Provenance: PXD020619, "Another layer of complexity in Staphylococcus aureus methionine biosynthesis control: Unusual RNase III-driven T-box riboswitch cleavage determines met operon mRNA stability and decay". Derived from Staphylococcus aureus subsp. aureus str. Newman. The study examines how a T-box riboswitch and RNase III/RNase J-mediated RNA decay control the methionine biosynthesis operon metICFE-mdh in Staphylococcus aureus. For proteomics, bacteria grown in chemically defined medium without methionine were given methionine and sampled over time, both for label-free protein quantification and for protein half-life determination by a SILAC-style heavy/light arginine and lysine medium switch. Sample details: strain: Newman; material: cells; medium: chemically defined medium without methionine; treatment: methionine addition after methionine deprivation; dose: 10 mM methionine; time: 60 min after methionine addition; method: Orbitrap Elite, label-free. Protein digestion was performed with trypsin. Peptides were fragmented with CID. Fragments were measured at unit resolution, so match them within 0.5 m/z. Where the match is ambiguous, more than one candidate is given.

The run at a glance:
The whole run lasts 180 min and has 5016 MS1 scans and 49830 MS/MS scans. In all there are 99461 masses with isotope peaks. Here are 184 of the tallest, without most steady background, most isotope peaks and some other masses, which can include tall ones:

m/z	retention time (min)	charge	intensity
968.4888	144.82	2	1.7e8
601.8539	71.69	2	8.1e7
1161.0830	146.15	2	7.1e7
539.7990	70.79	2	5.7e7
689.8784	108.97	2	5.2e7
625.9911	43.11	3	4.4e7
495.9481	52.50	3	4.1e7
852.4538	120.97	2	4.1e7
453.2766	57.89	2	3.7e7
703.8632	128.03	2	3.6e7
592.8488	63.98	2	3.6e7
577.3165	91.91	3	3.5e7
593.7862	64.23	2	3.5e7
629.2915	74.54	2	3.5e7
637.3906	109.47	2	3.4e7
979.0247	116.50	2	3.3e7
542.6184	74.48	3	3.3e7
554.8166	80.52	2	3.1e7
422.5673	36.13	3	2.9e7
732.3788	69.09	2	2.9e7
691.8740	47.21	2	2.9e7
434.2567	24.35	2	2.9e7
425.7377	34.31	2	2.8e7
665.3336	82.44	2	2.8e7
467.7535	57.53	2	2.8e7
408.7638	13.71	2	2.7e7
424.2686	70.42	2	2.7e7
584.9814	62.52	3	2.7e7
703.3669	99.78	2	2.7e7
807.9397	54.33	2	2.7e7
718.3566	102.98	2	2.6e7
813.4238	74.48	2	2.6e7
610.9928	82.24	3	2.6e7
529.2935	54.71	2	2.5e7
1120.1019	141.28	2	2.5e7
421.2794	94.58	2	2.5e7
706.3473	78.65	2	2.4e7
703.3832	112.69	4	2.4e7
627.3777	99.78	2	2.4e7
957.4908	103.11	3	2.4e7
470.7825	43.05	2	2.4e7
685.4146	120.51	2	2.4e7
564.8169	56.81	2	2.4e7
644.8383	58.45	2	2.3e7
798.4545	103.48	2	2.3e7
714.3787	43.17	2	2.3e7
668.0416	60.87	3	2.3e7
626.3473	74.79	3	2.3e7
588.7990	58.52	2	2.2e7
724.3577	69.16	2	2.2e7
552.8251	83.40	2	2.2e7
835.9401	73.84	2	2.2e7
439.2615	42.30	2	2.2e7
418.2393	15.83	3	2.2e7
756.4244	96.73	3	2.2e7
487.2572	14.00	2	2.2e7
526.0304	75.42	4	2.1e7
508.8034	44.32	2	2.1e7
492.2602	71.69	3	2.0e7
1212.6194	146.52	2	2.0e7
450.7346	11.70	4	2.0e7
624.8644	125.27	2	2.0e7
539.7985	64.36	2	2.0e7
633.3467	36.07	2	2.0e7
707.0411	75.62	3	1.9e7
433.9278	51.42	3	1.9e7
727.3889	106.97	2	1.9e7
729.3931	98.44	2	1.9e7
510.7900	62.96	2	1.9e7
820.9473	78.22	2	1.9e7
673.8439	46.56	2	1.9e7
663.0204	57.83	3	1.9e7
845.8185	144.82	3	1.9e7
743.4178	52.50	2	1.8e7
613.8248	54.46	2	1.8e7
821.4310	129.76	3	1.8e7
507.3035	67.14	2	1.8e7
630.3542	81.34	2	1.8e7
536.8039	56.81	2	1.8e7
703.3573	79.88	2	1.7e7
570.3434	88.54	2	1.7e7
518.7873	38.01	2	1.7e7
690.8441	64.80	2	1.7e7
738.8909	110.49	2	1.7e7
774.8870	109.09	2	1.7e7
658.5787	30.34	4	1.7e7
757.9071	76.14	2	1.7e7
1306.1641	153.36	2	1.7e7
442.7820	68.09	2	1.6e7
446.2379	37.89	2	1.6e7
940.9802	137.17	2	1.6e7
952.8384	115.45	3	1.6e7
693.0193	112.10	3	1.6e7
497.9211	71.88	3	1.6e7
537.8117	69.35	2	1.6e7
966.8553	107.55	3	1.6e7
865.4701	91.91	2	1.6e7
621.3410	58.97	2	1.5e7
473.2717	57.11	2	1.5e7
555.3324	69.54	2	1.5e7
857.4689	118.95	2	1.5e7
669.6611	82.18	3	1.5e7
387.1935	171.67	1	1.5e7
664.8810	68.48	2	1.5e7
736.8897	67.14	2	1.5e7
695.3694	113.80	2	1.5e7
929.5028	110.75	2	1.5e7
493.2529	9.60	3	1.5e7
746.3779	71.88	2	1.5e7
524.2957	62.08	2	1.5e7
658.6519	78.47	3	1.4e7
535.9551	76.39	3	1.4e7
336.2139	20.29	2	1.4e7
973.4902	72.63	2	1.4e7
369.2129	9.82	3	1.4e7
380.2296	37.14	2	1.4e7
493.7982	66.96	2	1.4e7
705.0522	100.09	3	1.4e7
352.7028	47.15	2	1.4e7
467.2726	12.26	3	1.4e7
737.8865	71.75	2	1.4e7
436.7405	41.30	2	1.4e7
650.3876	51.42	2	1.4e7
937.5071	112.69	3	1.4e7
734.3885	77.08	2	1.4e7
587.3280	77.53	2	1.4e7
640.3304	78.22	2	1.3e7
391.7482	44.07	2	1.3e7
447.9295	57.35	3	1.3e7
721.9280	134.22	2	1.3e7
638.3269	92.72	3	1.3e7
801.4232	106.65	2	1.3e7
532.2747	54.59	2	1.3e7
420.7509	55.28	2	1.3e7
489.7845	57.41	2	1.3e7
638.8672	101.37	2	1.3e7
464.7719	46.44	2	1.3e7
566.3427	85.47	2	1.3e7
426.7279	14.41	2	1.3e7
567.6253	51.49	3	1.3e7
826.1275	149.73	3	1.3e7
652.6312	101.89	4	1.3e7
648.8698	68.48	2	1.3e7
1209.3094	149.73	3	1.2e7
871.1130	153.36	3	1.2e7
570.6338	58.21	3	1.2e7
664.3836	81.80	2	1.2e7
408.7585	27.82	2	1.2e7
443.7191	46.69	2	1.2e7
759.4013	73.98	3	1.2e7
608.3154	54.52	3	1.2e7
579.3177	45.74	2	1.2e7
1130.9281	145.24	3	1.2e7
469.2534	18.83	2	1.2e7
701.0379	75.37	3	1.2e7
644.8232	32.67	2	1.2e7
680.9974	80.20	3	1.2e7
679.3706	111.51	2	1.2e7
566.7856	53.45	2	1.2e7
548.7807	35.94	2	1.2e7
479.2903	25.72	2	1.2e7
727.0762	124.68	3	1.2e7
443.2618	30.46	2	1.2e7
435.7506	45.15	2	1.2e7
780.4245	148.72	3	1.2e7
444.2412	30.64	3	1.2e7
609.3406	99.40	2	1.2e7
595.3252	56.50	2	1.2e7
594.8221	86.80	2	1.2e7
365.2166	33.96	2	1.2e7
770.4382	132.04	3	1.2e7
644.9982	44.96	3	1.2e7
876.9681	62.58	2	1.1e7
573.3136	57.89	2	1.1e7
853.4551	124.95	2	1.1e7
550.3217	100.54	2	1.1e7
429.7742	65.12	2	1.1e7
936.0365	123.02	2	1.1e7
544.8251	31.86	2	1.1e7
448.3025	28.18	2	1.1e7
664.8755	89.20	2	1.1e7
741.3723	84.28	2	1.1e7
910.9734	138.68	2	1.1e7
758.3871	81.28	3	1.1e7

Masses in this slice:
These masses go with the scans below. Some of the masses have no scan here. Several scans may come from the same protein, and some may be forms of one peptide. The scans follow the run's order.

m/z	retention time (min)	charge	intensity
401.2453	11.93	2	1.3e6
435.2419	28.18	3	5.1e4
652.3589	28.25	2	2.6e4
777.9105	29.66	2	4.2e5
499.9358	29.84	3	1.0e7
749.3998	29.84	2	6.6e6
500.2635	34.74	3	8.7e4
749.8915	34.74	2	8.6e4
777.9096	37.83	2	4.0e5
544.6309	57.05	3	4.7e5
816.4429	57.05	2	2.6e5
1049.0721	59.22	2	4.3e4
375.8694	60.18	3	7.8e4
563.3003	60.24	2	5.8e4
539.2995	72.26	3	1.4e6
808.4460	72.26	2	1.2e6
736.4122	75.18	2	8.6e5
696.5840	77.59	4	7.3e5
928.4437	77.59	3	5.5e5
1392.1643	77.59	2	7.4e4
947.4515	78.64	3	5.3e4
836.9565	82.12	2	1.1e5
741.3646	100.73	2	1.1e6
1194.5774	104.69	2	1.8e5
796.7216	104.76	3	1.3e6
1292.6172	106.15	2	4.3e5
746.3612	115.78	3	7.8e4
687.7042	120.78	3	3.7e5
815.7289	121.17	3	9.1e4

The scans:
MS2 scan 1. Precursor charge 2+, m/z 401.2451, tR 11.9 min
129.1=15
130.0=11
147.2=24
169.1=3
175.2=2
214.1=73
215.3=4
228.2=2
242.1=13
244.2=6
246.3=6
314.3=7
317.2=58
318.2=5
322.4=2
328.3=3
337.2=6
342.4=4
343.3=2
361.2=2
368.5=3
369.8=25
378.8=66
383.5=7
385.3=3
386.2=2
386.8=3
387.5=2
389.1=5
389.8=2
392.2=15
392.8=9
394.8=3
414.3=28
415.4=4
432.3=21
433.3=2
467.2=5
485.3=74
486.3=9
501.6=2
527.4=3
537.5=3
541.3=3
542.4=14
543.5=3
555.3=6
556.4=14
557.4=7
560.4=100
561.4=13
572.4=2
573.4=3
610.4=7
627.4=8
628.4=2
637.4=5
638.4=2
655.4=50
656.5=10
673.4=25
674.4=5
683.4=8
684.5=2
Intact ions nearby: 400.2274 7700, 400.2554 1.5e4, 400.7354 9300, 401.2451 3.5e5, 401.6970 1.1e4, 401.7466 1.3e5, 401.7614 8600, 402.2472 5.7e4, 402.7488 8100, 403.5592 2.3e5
Annotation: 147.2: y1 | 246.3: y2 | 317.2: y3 | 432.3: y4 | 560.4: y5 | 673.4: y6 | 337.2: y6 2+ | 129.1: b1 | 242.1: b2 | 485.3: b4 | 556.4: b5 | 655.4: b6 | 228.2: y2-H2O | 414.3: y4-H2O | 542.4: y5-H2O | 467.2: b4-H2O | 637.4: b6-H2O | 214.1: a2 | 627.4: a6 | 392.2: precursor-H2O 2+ | 415.4: y4-H2O isotope | 433.3: y4 isotope | 486.3: b4 isotope | 543.5: y5-H2O isotope | 557.4: b5 isotope | 561.4: y5 isotope | 656.5: b6 isotope | 674.4: y6 isotope
Plausible peptides: {"[+57.0215]-ALKDAVK": "90%"}
Protein: DNA-binding protein HU (hup, Q99U17)

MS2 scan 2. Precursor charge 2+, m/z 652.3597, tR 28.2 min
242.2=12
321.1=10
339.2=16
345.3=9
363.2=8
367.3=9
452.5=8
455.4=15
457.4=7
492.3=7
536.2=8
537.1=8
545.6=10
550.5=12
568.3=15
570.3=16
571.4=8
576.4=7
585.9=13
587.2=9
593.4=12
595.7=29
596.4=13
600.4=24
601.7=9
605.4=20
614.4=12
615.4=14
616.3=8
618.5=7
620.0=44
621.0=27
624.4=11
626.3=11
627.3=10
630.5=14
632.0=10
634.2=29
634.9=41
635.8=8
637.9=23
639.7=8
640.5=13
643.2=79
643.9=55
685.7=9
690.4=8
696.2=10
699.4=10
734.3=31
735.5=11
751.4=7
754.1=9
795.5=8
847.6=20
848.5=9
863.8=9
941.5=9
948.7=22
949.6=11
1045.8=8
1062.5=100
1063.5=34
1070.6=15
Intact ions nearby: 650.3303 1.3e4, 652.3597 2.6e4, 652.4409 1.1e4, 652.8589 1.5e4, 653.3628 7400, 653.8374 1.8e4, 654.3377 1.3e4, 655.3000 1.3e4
Annotation: 363.2: y3 | 492.3: y4 | 605.4: y5 | 734.3: y6 | 847.6: y7 | 1062.5: y9 | 242.2: b2 | 457.4: b4 | 570.3: b5 | 699.4: b6 | 941.5: b8 | 1070.6: b9 | 339.2: b3-NH3 | 795.5: b7-NH3 | 643.2: precursor-H2O 2+ | 571.4: b5 isotope | 735.5: y6 isotope | 848.5: y7 isotope | 1063.5: y9 isotope
Plausible peptides: {"LKNTIEIEESK": "99%"}
Protein: Glycosyl transferase, group 1 family protein (NWMN_0906, A0A0H3K7W9)

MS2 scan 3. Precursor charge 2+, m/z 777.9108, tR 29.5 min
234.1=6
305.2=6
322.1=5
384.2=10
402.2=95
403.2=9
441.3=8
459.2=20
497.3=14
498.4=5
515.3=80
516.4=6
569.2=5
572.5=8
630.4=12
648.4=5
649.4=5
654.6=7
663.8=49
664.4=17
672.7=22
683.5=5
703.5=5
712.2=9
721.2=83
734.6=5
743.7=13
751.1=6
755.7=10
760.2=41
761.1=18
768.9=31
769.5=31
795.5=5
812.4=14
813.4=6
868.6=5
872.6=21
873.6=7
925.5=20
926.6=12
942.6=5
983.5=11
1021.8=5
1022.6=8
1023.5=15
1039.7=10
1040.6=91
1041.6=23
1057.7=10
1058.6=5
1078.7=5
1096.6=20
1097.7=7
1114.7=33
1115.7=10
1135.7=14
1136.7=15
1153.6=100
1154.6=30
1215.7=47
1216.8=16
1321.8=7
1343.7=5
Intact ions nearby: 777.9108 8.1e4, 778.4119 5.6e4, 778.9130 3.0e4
Annotation: 234.1: y2 | 305.2: y3 | 402.2: y4 | 515.3: y5 | 630.4: y6 | 743.7: y7 | 872.6: y8 | 1057.7: y9 | 1114.7: y10 | 1215.7: y11 | 1343.7: y12 | 672.7: y12 2+ | 721.2: y13 2+ | 441.3: b4 | 683.5: b6 | 812.4: b7 | 925.5: b8 | 1040.6: b9 | 1153.6: b10 | 1321.8: b12 | 384.2: y4-H2O | 497.3: y5-H2O | 1039.7: y9-H2O | 1096.6: y10-H2O | 322.1: b3-H2O | 795.5: b7-NH3 | 1022.6: b9-H2O | 1023.5: b9-NH3 | 1135.7: b10-H2O | 1136.7: b10-NH3 | 768.9: precursor-H2O 2+ | 403.2: y4 isotope | 516.4: y5 isotope | 813.4: b7 isotope | 873.6: y8 isotope | 926.6: b8 isotope | 1041.6: b9 isotope | 1058.6: y9 isotope | 1115.7: y10 isotope | 1154.6: b10 isotope | 1216.8: y11 isotope
Plausible peptides: {"NPQTGK[+57.0215]EIDIPASK": "75%"}
Protein: DNA-binding protein HU (hup, Q99U17), if the peptide is right

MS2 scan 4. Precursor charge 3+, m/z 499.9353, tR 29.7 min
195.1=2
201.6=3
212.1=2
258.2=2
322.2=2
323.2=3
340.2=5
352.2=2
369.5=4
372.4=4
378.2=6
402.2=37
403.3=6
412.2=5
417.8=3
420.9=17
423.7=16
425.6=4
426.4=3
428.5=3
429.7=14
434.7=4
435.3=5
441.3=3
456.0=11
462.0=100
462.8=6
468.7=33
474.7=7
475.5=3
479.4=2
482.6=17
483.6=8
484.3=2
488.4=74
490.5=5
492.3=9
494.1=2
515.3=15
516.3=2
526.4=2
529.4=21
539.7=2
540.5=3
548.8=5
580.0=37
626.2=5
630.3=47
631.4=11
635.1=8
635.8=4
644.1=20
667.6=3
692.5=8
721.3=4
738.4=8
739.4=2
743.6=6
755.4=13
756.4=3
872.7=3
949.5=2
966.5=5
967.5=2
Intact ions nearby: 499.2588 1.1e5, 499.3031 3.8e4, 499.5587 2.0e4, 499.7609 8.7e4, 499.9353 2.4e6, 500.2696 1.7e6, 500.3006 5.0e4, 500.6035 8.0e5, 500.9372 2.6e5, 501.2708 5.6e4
Annotation: 402.2: y4 | 515.3: y5 | 630.3: y6 | 743.6: y7 | 372.4: y7 2+ | 529.4: y10 2+ | 580.0: y11 2+ | 644.1: y12 2+ | 429.7: y12 3+ | 692.5: y13 2+ | 462.0: y13 3+ | 212.1: b2 | 340.2: b3 | 441.3: b4 | 626.2: b6 | 755.4: b7 | 378.2: b7 2+ | 492.3: b9 2+ | 548.8: b10 2+ | 195.1: b2-NH3 | 322.2: b3-H2O | 966.5: b9-NH3 | 403.3: y4 isotope | 516.3: y5 isotope | 631.4: y6 isotope | 756.4: b7 isotope | 967.5: b9-NH3 isotope
Plausible peptides: {"NPQTGKEIDIPASK": "99%"}
Protein: DNA-binding protein HU (hup, Q99U17)

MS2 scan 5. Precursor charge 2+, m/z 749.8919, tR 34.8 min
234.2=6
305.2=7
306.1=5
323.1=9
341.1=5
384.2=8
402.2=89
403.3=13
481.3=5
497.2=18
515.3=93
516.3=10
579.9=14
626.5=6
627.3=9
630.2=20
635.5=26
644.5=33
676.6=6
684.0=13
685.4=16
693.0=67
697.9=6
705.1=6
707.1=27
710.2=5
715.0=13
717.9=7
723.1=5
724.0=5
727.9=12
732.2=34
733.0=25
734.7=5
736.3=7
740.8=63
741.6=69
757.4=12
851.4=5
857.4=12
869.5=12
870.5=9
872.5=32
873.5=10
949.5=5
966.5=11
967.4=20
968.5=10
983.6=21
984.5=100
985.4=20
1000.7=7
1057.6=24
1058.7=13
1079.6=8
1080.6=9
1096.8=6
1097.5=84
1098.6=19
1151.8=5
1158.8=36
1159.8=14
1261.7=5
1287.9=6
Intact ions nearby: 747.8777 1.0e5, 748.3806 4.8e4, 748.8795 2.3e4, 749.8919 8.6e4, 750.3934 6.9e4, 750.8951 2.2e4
Compared with scan 4, this peptide measures about 0.99 Da heavier. The peaks in common include that scan's y4, y5, y11 2+, y12 2+ and y13 2+.
Annotation: 234.2: y2 | 305.2: y3 | 402.2: y4 | 515.3: y5 | 872.5: y8 | 1000.7: y9 | 1057.6: y10 | 1158.8: y11 | 579.9: y11 2+ | 644.5: y12 2+ | 693.0: y13 2+ | 341.1: b3 | 627.3: b6 | 869.5: b8 | 984.5: b9 | 1097.5: b10 | 384.2: y4-H2O | 983.6: y9-NH3 | 635.5: y12-H2O 2+ | 684.0: y13-H2O 2+ | 323.1: b3-H2O | 481.3: b5-H2O | 851.4: b8-H2O | 966.5: b9-H2O | 967.4: b9-NH3 | 1079.6: b10-H2O | 1080.6: b10-NH3 | 740.8: precursor-H2O 2+ | 403.3: y4 isotope | 516.3: y5 isotope | 873.5: y8 isotope | 968.5: b9-NH3 isotope | 985.4: b9 isotope | 1058.7: y10 isotope | 1098.6: b10 isotope | 1159.8: y11 isotope
Plausible peptides: {"NPQ[+0.9840]TGKEIDIPASK": "98%"}
Protein: DNA-binding protein HU (hup, Q99U17)

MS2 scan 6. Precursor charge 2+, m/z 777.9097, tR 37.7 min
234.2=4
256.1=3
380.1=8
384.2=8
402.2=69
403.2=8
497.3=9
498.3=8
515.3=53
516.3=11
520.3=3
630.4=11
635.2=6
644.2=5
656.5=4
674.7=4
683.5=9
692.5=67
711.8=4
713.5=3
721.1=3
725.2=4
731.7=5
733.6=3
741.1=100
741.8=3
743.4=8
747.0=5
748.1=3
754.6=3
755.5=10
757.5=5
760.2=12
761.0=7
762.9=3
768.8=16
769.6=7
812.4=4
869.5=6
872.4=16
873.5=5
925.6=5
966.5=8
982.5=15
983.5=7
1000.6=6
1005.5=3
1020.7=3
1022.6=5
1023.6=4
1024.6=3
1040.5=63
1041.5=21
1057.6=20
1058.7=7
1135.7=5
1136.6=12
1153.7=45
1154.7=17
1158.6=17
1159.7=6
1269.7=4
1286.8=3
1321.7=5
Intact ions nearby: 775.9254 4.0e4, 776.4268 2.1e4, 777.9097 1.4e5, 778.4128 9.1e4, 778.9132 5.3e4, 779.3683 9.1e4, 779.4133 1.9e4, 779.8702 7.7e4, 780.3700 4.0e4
Compared with scan 4, the neutral mass is about 57.02 Da heavier. Recurring here: that scan's y4, y5, y6, y7 and y13 2+. Moved by the same mass: that scan's b7 to 812.4.
Annotation: 234.2: y2 | 402.2: y4 | 515.3: y5 | 630.4: y6 | 743.4: y7 | 872.4: y8 | 1000.6: y9 | 1057.6: y10 | 1158.6: y11 | 1286.8: y12 | 692.5: y13 2+ | 812.4: b7 | 925.6: b8 | 1040.5: b9 | 1153.7: b10 | 1321.7: b12 | 384.2: y4-H2O | 497.3: y5-H2O | 982.5: y9-H2O | 1269.7: y12-NH3 | 380.1: b3-NH3 | 1022.6: b9-H2O | 1135.7: b10-H2O | 1136.6: b10-NH3 | 683.5: y13-H2O 2+ or b6 | 768.8: precursor-H2O 2+ | 403.2: y4 isotope | 516.3: y5 isotope | 873.5: y8 isotope | 1041.5: b9 isotope | 1058.7: y10 isotope | 1154.7: b10 isotope | 1159.7: y11 isotope
Plausible peptides: {"[+57.0215]-NPQTGKEIDIPASK": "70%"}
Protein: DNA-binding protein HU (hup, Q99U17), if the peptide is right

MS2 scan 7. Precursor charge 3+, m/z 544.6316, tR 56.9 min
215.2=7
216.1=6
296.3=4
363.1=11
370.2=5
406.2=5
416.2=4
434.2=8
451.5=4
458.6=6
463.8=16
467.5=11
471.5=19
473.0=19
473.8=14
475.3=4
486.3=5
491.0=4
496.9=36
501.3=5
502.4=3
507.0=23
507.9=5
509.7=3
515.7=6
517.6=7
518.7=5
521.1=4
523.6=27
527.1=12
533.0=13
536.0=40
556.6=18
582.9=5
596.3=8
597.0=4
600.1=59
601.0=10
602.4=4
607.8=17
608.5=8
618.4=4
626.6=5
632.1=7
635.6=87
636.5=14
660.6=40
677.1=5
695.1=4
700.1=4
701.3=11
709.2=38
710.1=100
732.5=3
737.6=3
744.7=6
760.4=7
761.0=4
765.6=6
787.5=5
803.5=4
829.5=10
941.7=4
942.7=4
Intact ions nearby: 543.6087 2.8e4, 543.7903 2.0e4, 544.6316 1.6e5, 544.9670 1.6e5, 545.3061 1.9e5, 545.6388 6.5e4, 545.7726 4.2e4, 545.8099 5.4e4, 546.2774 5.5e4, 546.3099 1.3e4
Annotation: 618.4: y5 | 941.7: y8 | 471.5: y8 2+ | 507.0: y9 2+ | 556.6: y10 2+ | 600.1: y11 2+ | 635.6: y12 2+ | 709.2: y13 2+ | 473.0: y13 3+ | 496.9: y14 3+ | 363.1: b4 | 434.2: b5 | 521.1: b6 | 416.2: b5-H2O
Plausible peptides: {"SGAM[+15.9949]ASVAPIISEVKR": "99%"}
Protein: Phosphoribosylformylglycinamidine synthase subunit PurQ (purQ, P65904)

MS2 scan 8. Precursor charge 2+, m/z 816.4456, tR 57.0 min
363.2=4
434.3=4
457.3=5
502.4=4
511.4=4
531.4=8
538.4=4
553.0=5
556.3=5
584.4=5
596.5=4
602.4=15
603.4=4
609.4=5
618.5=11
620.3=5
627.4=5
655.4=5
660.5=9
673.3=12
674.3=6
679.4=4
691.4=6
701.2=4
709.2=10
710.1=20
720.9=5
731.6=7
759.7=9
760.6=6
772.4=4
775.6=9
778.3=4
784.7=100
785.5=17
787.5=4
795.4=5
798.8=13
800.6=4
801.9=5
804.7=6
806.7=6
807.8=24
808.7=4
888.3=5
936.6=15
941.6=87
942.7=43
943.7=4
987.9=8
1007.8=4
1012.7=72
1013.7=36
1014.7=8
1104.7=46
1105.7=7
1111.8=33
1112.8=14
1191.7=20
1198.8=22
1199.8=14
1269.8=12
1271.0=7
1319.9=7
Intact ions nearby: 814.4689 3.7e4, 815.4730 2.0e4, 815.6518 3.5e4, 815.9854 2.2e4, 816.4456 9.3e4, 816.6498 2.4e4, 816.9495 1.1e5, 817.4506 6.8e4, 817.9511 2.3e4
The same neutral mass as scan 7, in a different charge state and at about the same time. Recurring here: that scan's b4, b5, y5, y8 and y13 2+.
Annotation: 531.4: y4 | 618.5: y5 | 731.6: y6 | 941.6: y8 | 1012.7: y9 | 1111.8: y10 | 1198.8: y11 | 1269.8: y12 | 709.2: y13 2+ | 363.2: b4 | 434.3: b5 | 620.3: b7 | 691.4: b8 | 602.4: b7-H2O | 673.3: b8-H2O | 603.4: b7-H2O isotope | 674.3: b8-H2O isotope | 942.7: y8 isotope | 1013.7: y9 isotope | 1112.8: y10 isotope | 1199.8: y11 isotope | 1271.0: y12 isotope
Plausible peptides: {"SGAM[+15.9949]ASVAPIISEVKR": "99%"}
Protein: Phosphoribosylformylglycinamidine synthase subunit PurQ (purQ, P65904)

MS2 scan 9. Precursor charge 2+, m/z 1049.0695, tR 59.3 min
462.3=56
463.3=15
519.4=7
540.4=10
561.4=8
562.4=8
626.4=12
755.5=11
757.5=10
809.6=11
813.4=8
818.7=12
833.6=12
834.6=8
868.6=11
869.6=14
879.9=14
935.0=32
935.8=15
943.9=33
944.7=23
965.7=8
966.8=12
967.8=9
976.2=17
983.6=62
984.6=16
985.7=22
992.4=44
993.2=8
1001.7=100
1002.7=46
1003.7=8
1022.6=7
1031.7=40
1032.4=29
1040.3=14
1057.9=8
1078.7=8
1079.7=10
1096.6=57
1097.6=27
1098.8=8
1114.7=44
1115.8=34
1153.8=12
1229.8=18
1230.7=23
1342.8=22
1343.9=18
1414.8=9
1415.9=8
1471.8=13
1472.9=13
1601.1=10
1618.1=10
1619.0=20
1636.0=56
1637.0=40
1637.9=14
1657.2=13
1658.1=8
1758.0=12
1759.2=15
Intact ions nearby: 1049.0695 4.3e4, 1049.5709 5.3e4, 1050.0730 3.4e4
Relative to scan 4, this peptide measures about 599.34 Da heavier. Shared peaks include scan 4's b6 and b7. Shifted by that mass, divided by the ion's charge: that scan's y4 to 1001.7 (y9 here), y5 to 1114.7 (y10 here), y6 to 1229.8 (y11 here), y7 to 1342.8 (y12 here), y12 2+ to 943.9 (y17 2+ here).
Annotation: 462.3: y4 | 561.4: y5 | 833.6: y7 | 1001.7: y9 | 1114.7: y10 | 1229.8: y11 | 1342.8: y12 | 1471.8: y13 | 1758.0: y16 | 943.9: y17 2+ | 992.4: y18 2+ | 626.4: b6 | 755.5: b7 | 868.6: b8 | 983.6: b9 | 1096.6: b10 | 1636.0: b15 | 818.7: b15 2+ | 976.2: b18 2+ | 965.7: b9-H2O | 1078.7: b10-H2O | 1040.3: precursor-H2O 2+ | 463.3: y4 isotope | 834.6: y7 isotope | 1002.7: y9 isotope | 1097.6: b10 isotope | 1115.8: y10 isotope | 1343.9: y12 isotope | 1472.9: y13 isotope | 1637.0: b15 isotope | 1759.2: y16 isotope
Plausible peptides: {"NPQTGKEIDIPASK[+57.0215]VPAFK": "70%"}
Protein: DNA-binding protein HU (hup, Q99U17), if the peptide is right

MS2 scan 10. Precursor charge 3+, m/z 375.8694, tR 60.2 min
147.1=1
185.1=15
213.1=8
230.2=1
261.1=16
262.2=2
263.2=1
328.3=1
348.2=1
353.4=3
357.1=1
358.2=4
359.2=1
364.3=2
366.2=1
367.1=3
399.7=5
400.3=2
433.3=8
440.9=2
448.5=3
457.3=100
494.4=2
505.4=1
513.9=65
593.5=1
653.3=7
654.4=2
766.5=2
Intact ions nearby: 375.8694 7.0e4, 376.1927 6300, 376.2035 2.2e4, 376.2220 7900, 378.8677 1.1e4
Annotation: 261.1: y2 | 399.7: y6 2+ | 457.3: y7 2+ | 513.9: y8 2+ | 213.1: b2 | 433.3: b7 2+ | 358.2: y3-H2O | 185.1: a2 | 359.2: y3-H2O isotope
Plausible peptides: {"VIDFFKDNK": "99%"}
Protein: Glycosyl transferase, group 1 family protein (NWMN_0906, A0A0H3K7W9)

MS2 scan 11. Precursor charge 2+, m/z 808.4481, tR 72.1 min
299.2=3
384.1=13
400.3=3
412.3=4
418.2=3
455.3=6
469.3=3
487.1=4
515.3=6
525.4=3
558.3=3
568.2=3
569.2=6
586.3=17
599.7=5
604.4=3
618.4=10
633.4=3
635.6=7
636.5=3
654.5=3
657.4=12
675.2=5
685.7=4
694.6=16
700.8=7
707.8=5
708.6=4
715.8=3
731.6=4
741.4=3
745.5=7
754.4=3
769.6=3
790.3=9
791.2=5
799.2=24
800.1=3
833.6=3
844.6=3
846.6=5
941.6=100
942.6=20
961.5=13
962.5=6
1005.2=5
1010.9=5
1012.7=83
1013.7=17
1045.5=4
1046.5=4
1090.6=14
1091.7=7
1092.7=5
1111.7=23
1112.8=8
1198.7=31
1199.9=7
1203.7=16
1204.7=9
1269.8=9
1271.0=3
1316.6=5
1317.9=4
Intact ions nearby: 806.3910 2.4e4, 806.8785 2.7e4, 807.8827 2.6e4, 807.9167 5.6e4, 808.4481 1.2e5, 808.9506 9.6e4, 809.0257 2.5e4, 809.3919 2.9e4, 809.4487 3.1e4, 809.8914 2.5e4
Relative to scan 7, the neutral mass is about 15.99 Da lighter. Shared peaks include that scan's y5, y8 and y12 2+. Moved by the same mass: that scan's b5 to 418.2.
Annotation: 618.4: y5 | 731.6: y6 | 844.6: y7 | 941.6: y8 | 1012.7: y9 | 1111.7: y10 | 1198.7: y11 | 1269.8: y12 | 635.6: y12 2+ | 418.2: b5 | 604.4: b7 | 400.3: b5-H2O | 586.3: b7-H2O | 657.4: b8-H2O | 754.4: b9-H2O | 942.6: y8 isotope | 1013.7: y9 isotope | 1112.8: y10 isotope | 1199.9: y11 isotope | 1271.0: y12 isotope
Plausible peptides: {"SGAMASVAPIISEVKR": "99%"}
Protein: Phosphoribosylformylglycinamidine synthase subunit PurQ (purQ, P65904)

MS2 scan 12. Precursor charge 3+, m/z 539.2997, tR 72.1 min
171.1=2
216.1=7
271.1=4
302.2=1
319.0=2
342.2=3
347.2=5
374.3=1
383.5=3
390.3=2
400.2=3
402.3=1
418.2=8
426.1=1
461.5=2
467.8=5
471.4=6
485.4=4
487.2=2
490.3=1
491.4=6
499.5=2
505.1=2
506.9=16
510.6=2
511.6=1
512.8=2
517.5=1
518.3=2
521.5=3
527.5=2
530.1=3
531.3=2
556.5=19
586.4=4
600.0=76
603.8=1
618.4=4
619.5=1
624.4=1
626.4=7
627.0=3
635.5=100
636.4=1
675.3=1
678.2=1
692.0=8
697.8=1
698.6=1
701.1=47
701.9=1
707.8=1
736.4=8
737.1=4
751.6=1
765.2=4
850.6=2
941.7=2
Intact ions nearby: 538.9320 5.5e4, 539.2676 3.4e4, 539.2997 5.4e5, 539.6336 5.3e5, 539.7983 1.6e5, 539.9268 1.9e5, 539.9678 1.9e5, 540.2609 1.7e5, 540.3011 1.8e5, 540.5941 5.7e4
Same neutral mass as scan 11, in a different charge state and at about the same time. Recurring here: that scan's b5, y5, y8 and y12 2+.
Annotation: 618.4: y5 | 941.7: y8 | 471.4: y8 2+ | 506.9: y9 2+ | 556.5: y10 2+ | 600.0: y11 2+ | 635.5: y12 2+ | 701.1: y13 2+ | 467.8: y13 3+ | 736.4: y14 2+ | 765.2: y15 2+ | 216.1: b3 | 347.2: b4 | 418.2: b5 | 505.1: b6 | 626.4: y12-H2O 2+ | 692.0: y13-H2O 2+ | 586.4: b7-H2O | 619.5: y5 isotope
Plausible peptides: {"SGAMASVAPIISEVKR": "99%"}
Protein: Phosphoribosylformylglycinamidine synthase subunit PurQ (purQ, P65904)

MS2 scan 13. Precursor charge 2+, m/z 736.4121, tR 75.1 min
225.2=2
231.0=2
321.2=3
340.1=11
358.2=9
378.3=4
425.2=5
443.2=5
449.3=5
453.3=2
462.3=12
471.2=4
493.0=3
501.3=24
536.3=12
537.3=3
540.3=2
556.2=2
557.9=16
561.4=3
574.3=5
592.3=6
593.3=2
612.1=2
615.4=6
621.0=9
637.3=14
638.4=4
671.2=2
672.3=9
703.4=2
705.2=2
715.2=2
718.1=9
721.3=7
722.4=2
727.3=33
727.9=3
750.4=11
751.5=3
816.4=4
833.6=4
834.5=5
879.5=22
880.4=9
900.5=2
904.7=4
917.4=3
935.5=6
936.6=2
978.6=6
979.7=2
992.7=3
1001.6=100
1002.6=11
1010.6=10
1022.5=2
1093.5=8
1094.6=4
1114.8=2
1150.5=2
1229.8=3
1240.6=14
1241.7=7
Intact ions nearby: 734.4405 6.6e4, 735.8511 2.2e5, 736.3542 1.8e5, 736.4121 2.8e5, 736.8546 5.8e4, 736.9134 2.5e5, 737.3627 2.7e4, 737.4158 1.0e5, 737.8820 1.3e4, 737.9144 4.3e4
Annotation: 462.3: y4 | 561.4: y5 | 833.6: y7 | 904.7: y8 | 1001.6: y9 | 501.3: y9 2+ | 1114.8: y10 | 557.9: y10 2+ | 1229.8: y11 | 615.4: y11 2+ | 672.3: y12 2+ | 358.2: b3 | 471.2: b4 | 1010.6: b9 | 816.4: y7-NH3 | 225.2: b2-H2O | 340.1: b3-H2O | 453.3: b4-H2O | 992.7: b9-H2O | 443.2: a4 | 540.3: a5 | 727.3: precursor-H2O 2+ | 1002.6: y9 isotope
Plausible peptides: {"EIDIPASK[+57.0215]VPAFK": "70%"}
Protein: DNA-binding protein HU (hup, Q99U17), if the peptide is right

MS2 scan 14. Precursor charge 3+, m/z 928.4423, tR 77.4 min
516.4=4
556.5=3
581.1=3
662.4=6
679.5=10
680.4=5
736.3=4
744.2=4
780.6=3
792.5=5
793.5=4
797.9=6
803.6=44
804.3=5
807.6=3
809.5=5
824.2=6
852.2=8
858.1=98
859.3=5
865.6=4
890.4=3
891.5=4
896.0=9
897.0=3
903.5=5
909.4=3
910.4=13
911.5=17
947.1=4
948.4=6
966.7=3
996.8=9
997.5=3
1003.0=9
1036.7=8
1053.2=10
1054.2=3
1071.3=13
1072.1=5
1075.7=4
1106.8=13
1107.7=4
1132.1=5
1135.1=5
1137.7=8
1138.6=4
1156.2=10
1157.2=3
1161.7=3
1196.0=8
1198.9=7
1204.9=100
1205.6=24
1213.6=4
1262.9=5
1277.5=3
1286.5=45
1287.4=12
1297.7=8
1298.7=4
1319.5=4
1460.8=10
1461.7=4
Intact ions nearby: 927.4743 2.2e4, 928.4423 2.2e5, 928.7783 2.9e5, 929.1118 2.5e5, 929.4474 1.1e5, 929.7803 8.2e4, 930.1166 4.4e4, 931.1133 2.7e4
Annotation: 516.4: y4 | 679.5: y5 | 1036.7: y8 | 1137.7: y9 | 1297.7: y10 | 1460.8: y11 | 1071.3: y17 2+ | 1106.8: y18 2+ | 1156.2: y19 2+ | 1204.9: y20 2+ | 1286.5: y21 2+ | 858.1: y21 3+ | 780.6: b7 | 966.7: b9 | 581.1: b11 2+ | 744.2: b13 2+ | 824.2: b14 2+ | 996.8: b17 2+ | 1053.2: b18 2+ | 1262.9: b21 2+ | 803.6: y20 3+ or y12-H2O 2+ | 680.4: y5 isotope | 1138.6: y9 isotope | 1298.7: y10 isotope | 1461.7: y11 isotope
Plausible peptides: {"VIYPVAHGEGHYYC[+57.0215]TDEIYQQLK": "99%"}
Protein: Phosphoribosylformylglycinamidine synthase subunit PurQ (purQ, P65904)

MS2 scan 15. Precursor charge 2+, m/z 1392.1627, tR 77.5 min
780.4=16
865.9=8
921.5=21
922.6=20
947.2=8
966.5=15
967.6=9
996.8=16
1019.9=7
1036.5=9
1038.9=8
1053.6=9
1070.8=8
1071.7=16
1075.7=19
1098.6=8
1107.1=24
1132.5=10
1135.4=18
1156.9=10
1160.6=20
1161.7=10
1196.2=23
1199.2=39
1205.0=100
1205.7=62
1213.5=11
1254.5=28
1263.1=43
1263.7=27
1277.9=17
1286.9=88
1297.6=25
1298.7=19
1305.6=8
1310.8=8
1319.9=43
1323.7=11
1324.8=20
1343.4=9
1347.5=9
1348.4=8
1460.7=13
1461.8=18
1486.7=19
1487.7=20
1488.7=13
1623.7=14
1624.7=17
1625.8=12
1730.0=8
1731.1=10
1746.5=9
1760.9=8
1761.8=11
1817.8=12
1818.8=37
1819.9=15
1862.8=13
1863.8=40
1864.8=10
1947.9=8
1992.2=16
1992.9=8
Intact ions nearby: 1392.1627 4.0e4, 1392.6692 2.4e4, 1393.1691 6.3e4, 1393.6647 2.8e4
Same neutral mass as scan 14, in a different charge state and at about the same time. Shared peaks include that scan's b7, b9, b21 2+, y8, y10, y11 and y20 2+.
Annotation: 921.5: y7 | 1036.5: y8 | 1297.6: y10 | 1460.7: y11 | 1623.7: y12 | 1760.9: y13 | 1817.8: y14 | 1205.0: y20 2+ | 780.4: b7 | 966.5: b9 | 1160.6: b11 | 1323.7: b12 | 1486.7: b13 | 1862.8: b16 | 1263.1: b21 2+ | 1305.6: b12-H2O | 1730.0: b15-H2O | 967.6: b9 isotope | 1161.7: b11 isotope | 1298.7: y10 isotope | 1487.7: b13 isotope | 1624.7: y12 isotope
Plausible peptides: {"VIYPVAHGEGHYYC[+57.0215]TDEIYQQLK": "99%"}
Protein: Phosphoribosylformylglycinamidine synthase subunit PurQ (purQ, P65904)

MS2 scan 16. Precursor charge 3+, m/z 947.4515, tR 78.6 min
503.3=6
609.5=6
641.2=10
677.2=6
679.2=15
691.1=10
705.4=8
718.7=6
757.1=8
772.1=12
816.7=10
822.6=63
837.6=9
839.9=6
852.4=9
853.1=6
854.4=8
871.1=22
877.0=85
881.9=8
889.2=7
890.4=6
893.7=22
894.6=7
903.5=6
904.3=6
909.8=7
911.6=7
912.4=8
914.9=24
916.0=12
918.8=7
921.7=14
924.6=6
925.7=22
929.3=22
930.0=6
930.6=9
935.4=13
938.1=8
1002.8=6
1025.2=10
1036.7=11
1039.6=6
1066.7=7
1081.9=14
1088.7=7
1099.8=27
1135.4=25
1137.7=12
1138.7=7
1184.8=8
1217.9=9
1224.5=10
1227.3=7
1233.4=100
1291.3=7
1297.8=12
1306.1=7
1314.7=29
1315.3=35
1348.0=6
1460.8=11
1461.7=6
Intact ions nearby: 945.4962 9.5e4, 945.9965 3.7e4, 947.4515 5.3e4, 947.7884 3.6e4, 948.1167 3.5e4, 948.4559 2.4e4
Annotation: 921.7: y7 | 1036.7: y8 | 1137.7: y9 | 1297.8: y10 | 1460.8: y11 | 909.8: y14 2+ | 1002.8: y16 2+ | 1099.8: y17 2+ | 1135.4: y18 2+ | 1184.8: y19 2+ | 1233.4: y20 2+ | 822.6: y20 3+ | 1314.7: y21 2+ | 877.0: y21 3+ | 837.6: b7 | 609.5: b11 2+ | 691.1: b12 2+ | 852.4: b14 2+ | 1025.2: b17 2+ | 1081.9: b18 2+ | 1227.3: b20 2+ | 1291.3: b21 2+ | 1348.0: b22 2+ | 1138.7: y9 isotope | 1461.7: y11 isotope
Plausible peptides: {"VIYPVAH[+57.0215]GEGHYYC[+57.0215]TDEIYQQLK": "45%", "VIYPVAHGEGH[+57.0215]YYC[+57.0215]TDEIYQQLK": "25%"}
The peaks do not settle the modification site.
Protein: Phosphoribosylformylglycinamidine synthase subunit PurQ (purQ, P65904), if the peptide is right

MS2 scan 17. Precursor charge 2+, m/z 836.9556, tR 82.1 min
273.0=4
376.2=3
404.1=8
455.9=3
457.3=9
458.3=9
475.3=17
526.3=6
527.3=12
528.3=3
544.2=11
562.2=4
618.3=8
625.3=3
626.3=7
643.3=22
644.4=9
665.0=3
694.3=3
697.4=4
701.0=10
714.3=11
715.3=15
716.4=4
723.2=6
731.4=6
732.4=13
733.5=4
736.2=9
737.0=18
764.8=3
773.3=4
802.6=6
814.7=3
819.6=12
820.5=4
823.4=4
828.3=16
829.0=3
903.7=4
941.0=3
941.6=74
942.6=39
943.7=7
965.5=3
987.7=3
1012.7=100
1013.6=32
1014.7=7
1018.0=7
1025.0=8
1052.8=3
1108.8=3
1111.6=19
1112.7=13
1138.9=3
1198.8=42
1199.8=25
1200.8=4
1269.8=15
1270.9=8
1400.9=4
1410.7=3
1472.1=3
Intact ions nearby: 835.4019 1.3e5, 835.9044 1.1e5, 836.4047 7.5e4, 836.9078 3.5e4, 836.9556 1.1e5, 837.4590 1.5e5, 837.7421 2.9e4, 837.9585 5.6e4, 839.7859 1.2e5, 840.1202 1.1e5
Compared with scan 11, this peptide measures about 57.02 Da heavier. Recurring here: that scan's y5, y6, y8, y9, y10, y11 and y12. Moved by the same mass: scan 11's b5 to 475.3.
Annotation: 618.3: y5 | 731.4: y6 | 941.6: y8 | 1012.7: y9 | 1111.6: y10 | 1198.8: y11 | 1269.8: y12 | 1400.9: y13 | 701.0: y13 2+ | 273.0: b3 | 404.1: b4 | 475.3: b5 | 562.2: b6 | 732.4: b8 | 457.3: b5-H2O | 544.2: b6-H2O | 643.3: b7-H2O | 714.3: b8-H2O | 715.3: b8-NH3 | 376.2: a4 | 828.3: precursor-H2O 2+ | 644.4: b7-H2O isotope | 716.4: b8-NH3 isotope | 733.5: b8 isotope | 1013.6: y9 isotope | 1112.7: y10 isotope | 1199.8: y11 isotope | 1270.9: y12 isotope
Plausible peptides: {"[+57.0215]-SGAMASVAPIISEVKR": "80%"}
Protein: Phosphoribosylformylglycinamidine synthase subunit PurQ (purQ, P65904), if the peptide is right

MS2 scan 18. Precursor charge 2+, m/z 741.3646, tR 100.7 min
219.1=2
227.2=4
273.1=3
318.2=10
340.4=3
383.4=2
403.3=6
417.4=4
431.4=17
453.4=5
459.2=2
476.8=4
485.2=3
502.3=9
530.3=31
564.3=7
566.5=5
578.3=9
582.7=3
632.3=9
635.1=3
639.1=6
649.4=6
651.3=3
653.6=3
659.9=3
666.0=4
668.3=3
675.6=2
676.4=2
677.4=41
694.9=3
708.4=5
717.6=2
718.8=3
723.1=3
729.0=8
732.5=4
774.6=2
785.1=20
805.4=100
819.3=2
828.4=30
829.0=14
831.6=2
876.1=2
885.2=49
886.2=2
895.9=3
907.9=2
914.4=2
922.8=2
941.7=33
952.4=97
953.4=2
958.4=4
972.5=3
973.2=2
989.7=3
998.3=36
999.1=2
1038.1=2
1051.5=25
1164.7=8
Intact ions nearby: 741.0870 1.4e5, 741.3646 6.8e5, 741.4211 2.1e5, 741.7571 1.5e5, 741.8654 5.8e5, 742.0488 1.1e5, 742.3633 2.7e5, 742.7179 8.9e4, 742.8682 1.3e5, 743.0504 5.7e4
Annotation: 564.3: y4 | 651.3: y5 | 708.4: y6 | 805.4: y7 | 952.4: y8 | 476.8: y8 2+ | 1051.5: y9 | 632.3: y11 2+ | 219.1: b2 | 318.2: b3 | 431.4: b4 | 530.3: b5 | 677.4: b6 | 774.6: b7 | 831.6: b8 | 273.1: y2-NH3 | 502.3: a5 | 649.4: a6 | 732.5: precursor-H2O 2+ | 953.4: y8 isotope
Plausible peptides: {"FAVLVFPGSNC[+57.0215]DR": "99%"}
Protein: Phosphoribosylformylglycinamidine synthase subunit PurQ (purQ, P65904)

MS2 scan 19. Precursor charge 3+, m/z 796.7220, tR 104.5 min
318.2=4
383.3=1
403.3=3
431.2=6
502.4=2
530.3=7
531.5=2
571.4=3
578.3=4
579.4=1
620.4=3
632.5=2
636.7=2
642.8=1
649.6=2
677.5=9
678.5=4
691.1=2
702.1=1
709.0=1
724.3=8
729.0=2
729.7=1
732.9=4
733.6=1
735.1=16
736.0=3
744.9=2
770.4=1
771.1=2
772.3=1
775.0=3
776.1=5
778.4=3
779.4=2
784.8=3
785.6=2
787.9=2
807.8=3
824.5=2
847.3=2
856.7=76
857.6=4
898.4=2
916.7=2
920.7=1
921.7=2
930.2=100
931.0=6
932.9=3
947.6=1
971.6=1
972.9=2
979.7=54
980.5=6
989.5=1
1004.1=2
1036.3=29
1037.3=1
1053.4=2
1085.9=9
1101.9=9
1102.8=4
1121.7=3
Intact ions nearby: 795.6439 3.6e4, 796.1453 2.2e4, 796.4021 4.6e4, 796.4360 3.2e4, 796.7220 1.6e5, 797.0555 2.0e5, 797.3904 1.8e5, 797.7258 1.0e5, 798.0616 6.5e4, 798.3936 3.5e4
Relative to scan 18, the neutral mass is about 906.43 Da heavier. Recurring here: scan 18's b3, b4, b5 and b6. Moved by the same mass, divided by the ion's charge: scan 18's y8 2+ to 930.2 (y16 2+ here), y11 2+ to 1085.9 (y19 2+ here).
Annotation: 807.8: y14 2+ | 856.7: y15 2+ | 930.2: y16 2+ | 979.7: y17 2+ | 1036.3: y18 2+ | 1085.9: y19 2+ | 724.3: y19 3+ | 318.2: b3 | 431.2: b4 | 530.3: b5 | 677.5: b6 | 403.3: a4 | 531.5: b5 isotope | 678.5: b6 isotope
Plausible peptides: {"FAVLVFPGSNC[+57.0215]DRDM[+15.9949]FNAAIK": "99%"}
Protein: Phosphoribosylformylglycinamidine synthase subunit PurQ (purQ, P65904)

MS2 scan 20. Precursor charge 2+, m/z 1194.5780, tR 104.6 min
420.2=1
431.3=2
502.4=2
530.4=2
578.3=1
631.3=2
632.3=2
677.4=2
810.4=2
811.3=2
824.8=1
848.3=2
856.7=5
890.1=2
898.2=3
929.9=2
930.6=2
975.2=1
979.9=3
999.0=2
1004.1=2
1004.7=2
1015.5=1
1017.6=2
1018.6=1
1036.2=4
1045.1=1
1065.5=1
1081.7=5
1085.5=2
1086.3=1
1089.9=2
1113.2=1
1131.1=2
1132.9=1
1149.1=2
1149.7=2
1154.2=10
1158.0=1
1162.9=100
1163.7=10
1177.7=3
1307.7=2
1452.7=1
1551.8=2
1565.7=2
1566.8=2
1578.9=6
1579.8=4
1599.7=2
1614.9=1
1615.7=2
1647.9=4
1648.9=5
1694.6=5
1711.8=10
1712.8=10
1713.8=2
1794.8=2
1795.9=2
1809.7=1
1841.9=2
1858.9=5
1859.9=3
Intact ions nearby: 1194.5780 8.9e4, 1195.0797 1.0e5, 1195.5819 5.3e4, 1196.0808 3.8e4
The same neutral mass as scan 19, in a different charge state and at about the same time. Shared peaks include that scan's b5, b6, y15 2+, y16 2+ and y18 2+.
Annotation: 810.4: y7 | 1081.7: y9 | 1711.8: y15 | 856.7: y15 2+ | 1858.9: y16 | 929.9: y16 2+ | 1036.2: y18 2+ | 530.4: b5 | 677.4: b6 | 1307.7: b12 | 1578.9: b14 | 1694.6: y15-NH3 | 1579.8: b14 isotope | 1712.8: y15 isotope | 1859.9: y16 isotope
Plausible peptides: {"FAVLVFPGSNC[+57.0215]DRDM[+15.9949]FNAAIK": "90%"}
Protein: Phosphoribosylformylglycinamidine synthase subunit PurQ (purQ, P65904)

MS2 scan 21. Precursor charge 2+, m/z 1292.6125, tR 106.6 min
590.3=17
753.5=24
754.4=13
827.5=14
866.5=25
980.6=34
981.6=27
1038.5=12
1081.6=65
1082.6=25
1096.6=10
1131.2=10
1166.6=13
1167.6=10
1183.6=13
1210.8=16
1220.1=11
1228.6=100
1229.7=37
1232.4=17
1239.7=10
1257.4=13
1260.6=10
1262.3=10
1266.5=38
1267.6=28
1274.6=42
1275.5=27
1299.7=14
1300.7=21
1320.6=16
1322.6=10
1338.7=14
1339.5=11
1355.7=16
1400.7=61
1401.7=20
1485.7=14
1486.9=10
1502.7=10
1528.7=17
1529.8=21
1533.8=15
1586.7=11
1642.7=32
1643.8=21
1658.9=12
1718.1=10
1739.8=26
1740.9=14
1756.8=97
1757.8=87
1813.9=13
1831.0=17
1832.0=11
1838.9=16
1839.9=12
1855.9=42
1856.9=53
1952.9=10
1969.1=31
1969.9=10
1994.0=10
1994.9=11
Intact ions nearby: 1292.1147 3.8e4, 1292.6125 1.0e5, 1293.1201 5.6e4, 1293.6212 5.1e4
Annotation: 590.3: y5 | 753.5: y6 | 866.5: y7 | 980.6: y8 | 1081.6: y9 | 1228.6: y10 | 1299.7: y11 | 1400.7: y12 | 1528.7: y13 | 1642.7: y14 | 1756.8: y15 | 1855.9: y16 | 1969.1: y17 | 827.5: b7 | 1183.6: b10 | 1355.7: b12 | 1502.7: b13 | 1831.0: b16 | 1994.0: b17 | 1739.8: y15-NH3 | 1838.9: y16-NH3 | 1038.5: b9-NH3 | 1166.6: b10-NH3 | 1338.7: b12-NH3 | 1485.7: b13-NH3 | 1586.7: b14-NH3 | 1813.9: b16-NH3 | 754.4: y6 isotope | 981.6: y8 isotope | 1082.6: y9 isotope | 1167.6: b10-NH3 isotope | 1229.7: y10 isotope | 1339.5: b12-NH3 isotope | 1401.7: y12 isotope | 1643.8: y14 isotope | 1740.9: y15-NH3 isotope | 1757.8: y15 isotope | 1832.0: b16 isotope | 1839.9: y16-NH3 isotope | 1856.9: y16 isotope | 1969.9: y17 isotope | 1994.9: b17 isotope
Plausible peptides: {"NEELEIVNNQTAFTNLYEQGEK selected as M+1": "90%"}
Protein: Phosphoribosylformylglycinamidine synthase subunit PurQ (purQ, P65904)

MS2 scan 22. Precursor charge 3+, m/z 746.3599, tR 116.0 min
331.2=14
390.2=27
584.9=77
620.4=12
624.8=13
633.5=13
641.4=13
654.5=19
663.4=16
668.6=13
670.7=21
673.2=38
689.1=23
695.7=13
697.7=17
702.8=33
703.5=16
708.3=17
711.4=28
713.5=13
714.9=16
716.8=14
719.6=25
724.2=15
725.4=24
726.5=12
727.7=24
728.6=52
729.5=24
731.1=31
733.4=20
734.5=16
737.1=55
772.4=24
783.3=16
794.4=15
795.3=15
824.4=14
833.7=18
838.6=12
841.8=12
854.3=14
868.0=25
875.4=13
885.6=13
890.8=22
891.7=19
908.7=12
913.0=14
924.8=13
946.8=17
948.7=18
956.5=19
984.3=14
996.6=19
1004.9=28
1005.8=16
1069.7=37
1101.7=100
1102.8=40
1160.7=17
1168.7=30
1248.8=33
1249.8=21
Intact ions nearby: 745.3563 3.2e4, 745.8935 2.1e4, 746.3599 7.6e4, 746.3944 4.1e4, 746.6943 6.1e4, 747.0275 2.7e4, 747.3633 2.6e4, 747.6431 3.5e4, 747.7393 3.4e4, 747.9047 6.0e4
Annotation: 673.2: y5 | 772.4: y6 | 885.6: y7 | 1168.7: y10 | 584.9: y10 2+ | 641.4: y11 2+ | 956.5: b8 | 1069.7: b9 | 733.4: b13 2+ | 833.7: b15 2+
Plausible peptides: {"SKEFYDADIPADIVTFDYK": "99%"}
Protein: Glycosyl transferase, group 1 family protein (NWMN_0906, A0A0H3K7W9)

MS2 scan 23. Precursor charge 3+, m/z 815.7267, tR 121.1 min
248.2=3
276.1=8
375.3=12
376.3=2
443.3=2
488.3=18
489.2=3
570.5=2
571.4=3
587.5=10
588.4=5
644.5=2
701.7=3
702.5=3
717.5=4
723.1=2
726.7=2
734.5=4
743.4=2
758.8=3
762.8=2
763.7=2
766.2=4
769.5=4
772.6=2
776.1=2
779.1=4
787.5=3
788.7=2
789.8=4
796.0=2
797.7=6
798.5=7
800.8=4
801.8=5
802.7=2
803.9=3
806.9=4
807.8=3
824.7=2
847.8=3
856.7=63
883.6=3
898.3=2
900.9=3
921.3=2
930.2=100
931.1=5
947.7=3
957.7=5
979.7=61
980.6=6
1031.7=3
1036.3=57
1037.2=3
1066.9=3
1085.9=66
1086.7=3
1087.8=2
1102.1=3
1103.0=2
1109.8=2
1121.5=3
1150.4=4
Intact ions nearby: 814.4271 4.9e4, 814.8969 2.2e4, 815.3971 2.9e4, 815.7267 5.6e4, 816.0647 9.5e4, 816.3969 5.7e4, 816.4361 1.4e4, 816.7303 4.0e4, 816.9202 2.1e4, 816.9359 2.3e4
Annotation: 856.7: y15 2+ | 930.2: y16 2+ | 979.7: y17 2+ | 1036.3: y18 2+ | 1085.9: y19 2+ | 276.1: b2 | 375.3: b3 | 488.3: b4 | 587.5: b5 | 734.5: b6 | 248.2: a2 | 376.3: b3 isotope | 489.2: b4 isotope | 588.4: b5 isotope
Plausible peptides: {"[+57.0215]-FAVLVFPGSNC[+57.0215]DRDM[+15.9949]FNAAIK": "30%"}
Protein: Phosphoribosylformylglycinamidine synthase subunit PurQ (purQ, P65904), if the peptide is right

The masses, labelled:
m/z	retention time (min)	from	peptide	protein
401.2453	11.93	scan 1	[+57.0215]-ALKDAVK	hup
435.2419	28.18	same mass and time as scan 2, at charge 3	LKNTIEIEESK	Glycosyl transferase, group 1 family protein (A0A0H3K7W9)
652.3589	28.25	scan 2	LKNTIEIEESK	Glycosyl transferase, group 1 family protein (A0A0H3K7W9)
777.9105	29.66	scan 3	NPQTGK[+57.0215]EIDIPASK (uncertain)	hup, if the peptide is right
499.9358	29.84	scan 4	NPQTGKEIDIPASK	hup
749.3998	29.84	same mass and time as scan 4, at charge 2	NPQTGKEIDIPASK	hup
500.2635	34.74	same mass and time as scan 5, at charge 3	NPQ[+0.9840]TGKEIDIPASK	hup
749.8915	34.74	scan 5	NPQ[+0.9840]TGKEIDIPASK	hup
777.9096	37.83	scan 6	[+57.0215]-NPQTGKEIDIPASK (uncertain)	hup, if the peptide is right
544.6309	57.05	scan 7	SGAM[+15.9949]ASVAPIISEVKR	purQ
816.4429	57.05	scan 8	SGAM[+15.9949]ASVAPIISEVKR	purQ
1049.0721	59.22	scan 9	NPQTGKEIDIPASK[+57.0215]VPAFK (uncertain)	hup, if the peptide is right
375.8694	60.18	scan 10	VIDFFKDNK	Glycosyl transferase, group 1 family protein (A0A0H3K7W9)
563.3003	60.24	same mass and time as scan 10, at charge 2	VIDFFKDNK	Glycosyl transferase, group 1 family protein (A0A0H3K7W9)
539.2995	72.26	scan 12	SGAMASVAPIISEVKR	purQ
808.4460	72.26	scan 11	SGAMASVAPIISEVKR	purQ
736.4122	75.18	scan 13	EIDIPASK[+57.0215]VPAFK (uncertain)	hup, if the peptide is right
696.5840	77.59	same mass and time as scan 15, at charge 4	VIYPVAHGEGHYYC[+57.0215]TDEIYQQLK	purQ
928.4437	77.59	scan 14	VIYPVAHGEGHYYC[+57.0215]TDEIYQQLK	purQ
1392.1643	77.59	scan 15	VIYPVAHGEGHYYC[+57.0215]TDEIYQQLK	purQ
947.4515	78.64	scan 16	VIYPVAH[+57.0215]GEGHYYC[+57.0215]TDEIYQQLK (only a guess)	purQ, if the peptide is right
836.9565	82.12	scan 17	[+57.0215]-SGAMASVAPIISEVKR (uncertain)	purQ, if the peptide is right
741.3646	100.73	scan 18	FAVLVFPGSNC[+57.0215]DR	purQ
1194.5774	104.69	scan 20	FAVLVFPGSNC[+57.0215]DRDM[+15.9949]FNAAIK	purQ
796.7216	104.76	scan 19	FAVLVFPGSNC[+57.0215]DRDM[+15.9949]FNAAIK	purQ
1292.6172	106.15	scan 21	NEELEIVNNQTAFTNLYEQGEK selected as M+1	purQ
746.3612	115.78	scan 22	SKEFYDADIPADIVTFDYK	Glycosyl transferase, group 1 family protein (A0A0H3K7W9)
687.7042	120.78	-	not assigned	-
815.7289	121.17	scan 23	[+57.0215]-FAVLVFPGSNC[+57.0215]DRDM[+15.9949]FNAAIK (only a guess)	purQ, if the peptide is right

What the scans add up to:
- Scans 1, 4 and 5: 2 peptides of DNA-binding protein HU (hup, Q99U17). These scans cover residues 62-75 and 84-90 of its 90 residues. Scans 3, 6, 9 and 13 may belong here too.
- Scans 2, 10 and 22: 3 peptides of Glycosyl transferase, group 1 family protein (NWMN_0906, A0A0H3K7W9). These scans cover residues 26-44, 96-106 and 131-139 of its 493 residues.
- Scans 7, 8, 11, 12, 14, 15, 18, 19, 20 and 21: 5 peptides of Phosphoribosylformylglycinamidine synthase subunit PurQ (purQ, P65904). These scans cover residues 3-23, 58-73 and 113-157 of its 223 residues. Scans 16, 17 and 23 may belong here too.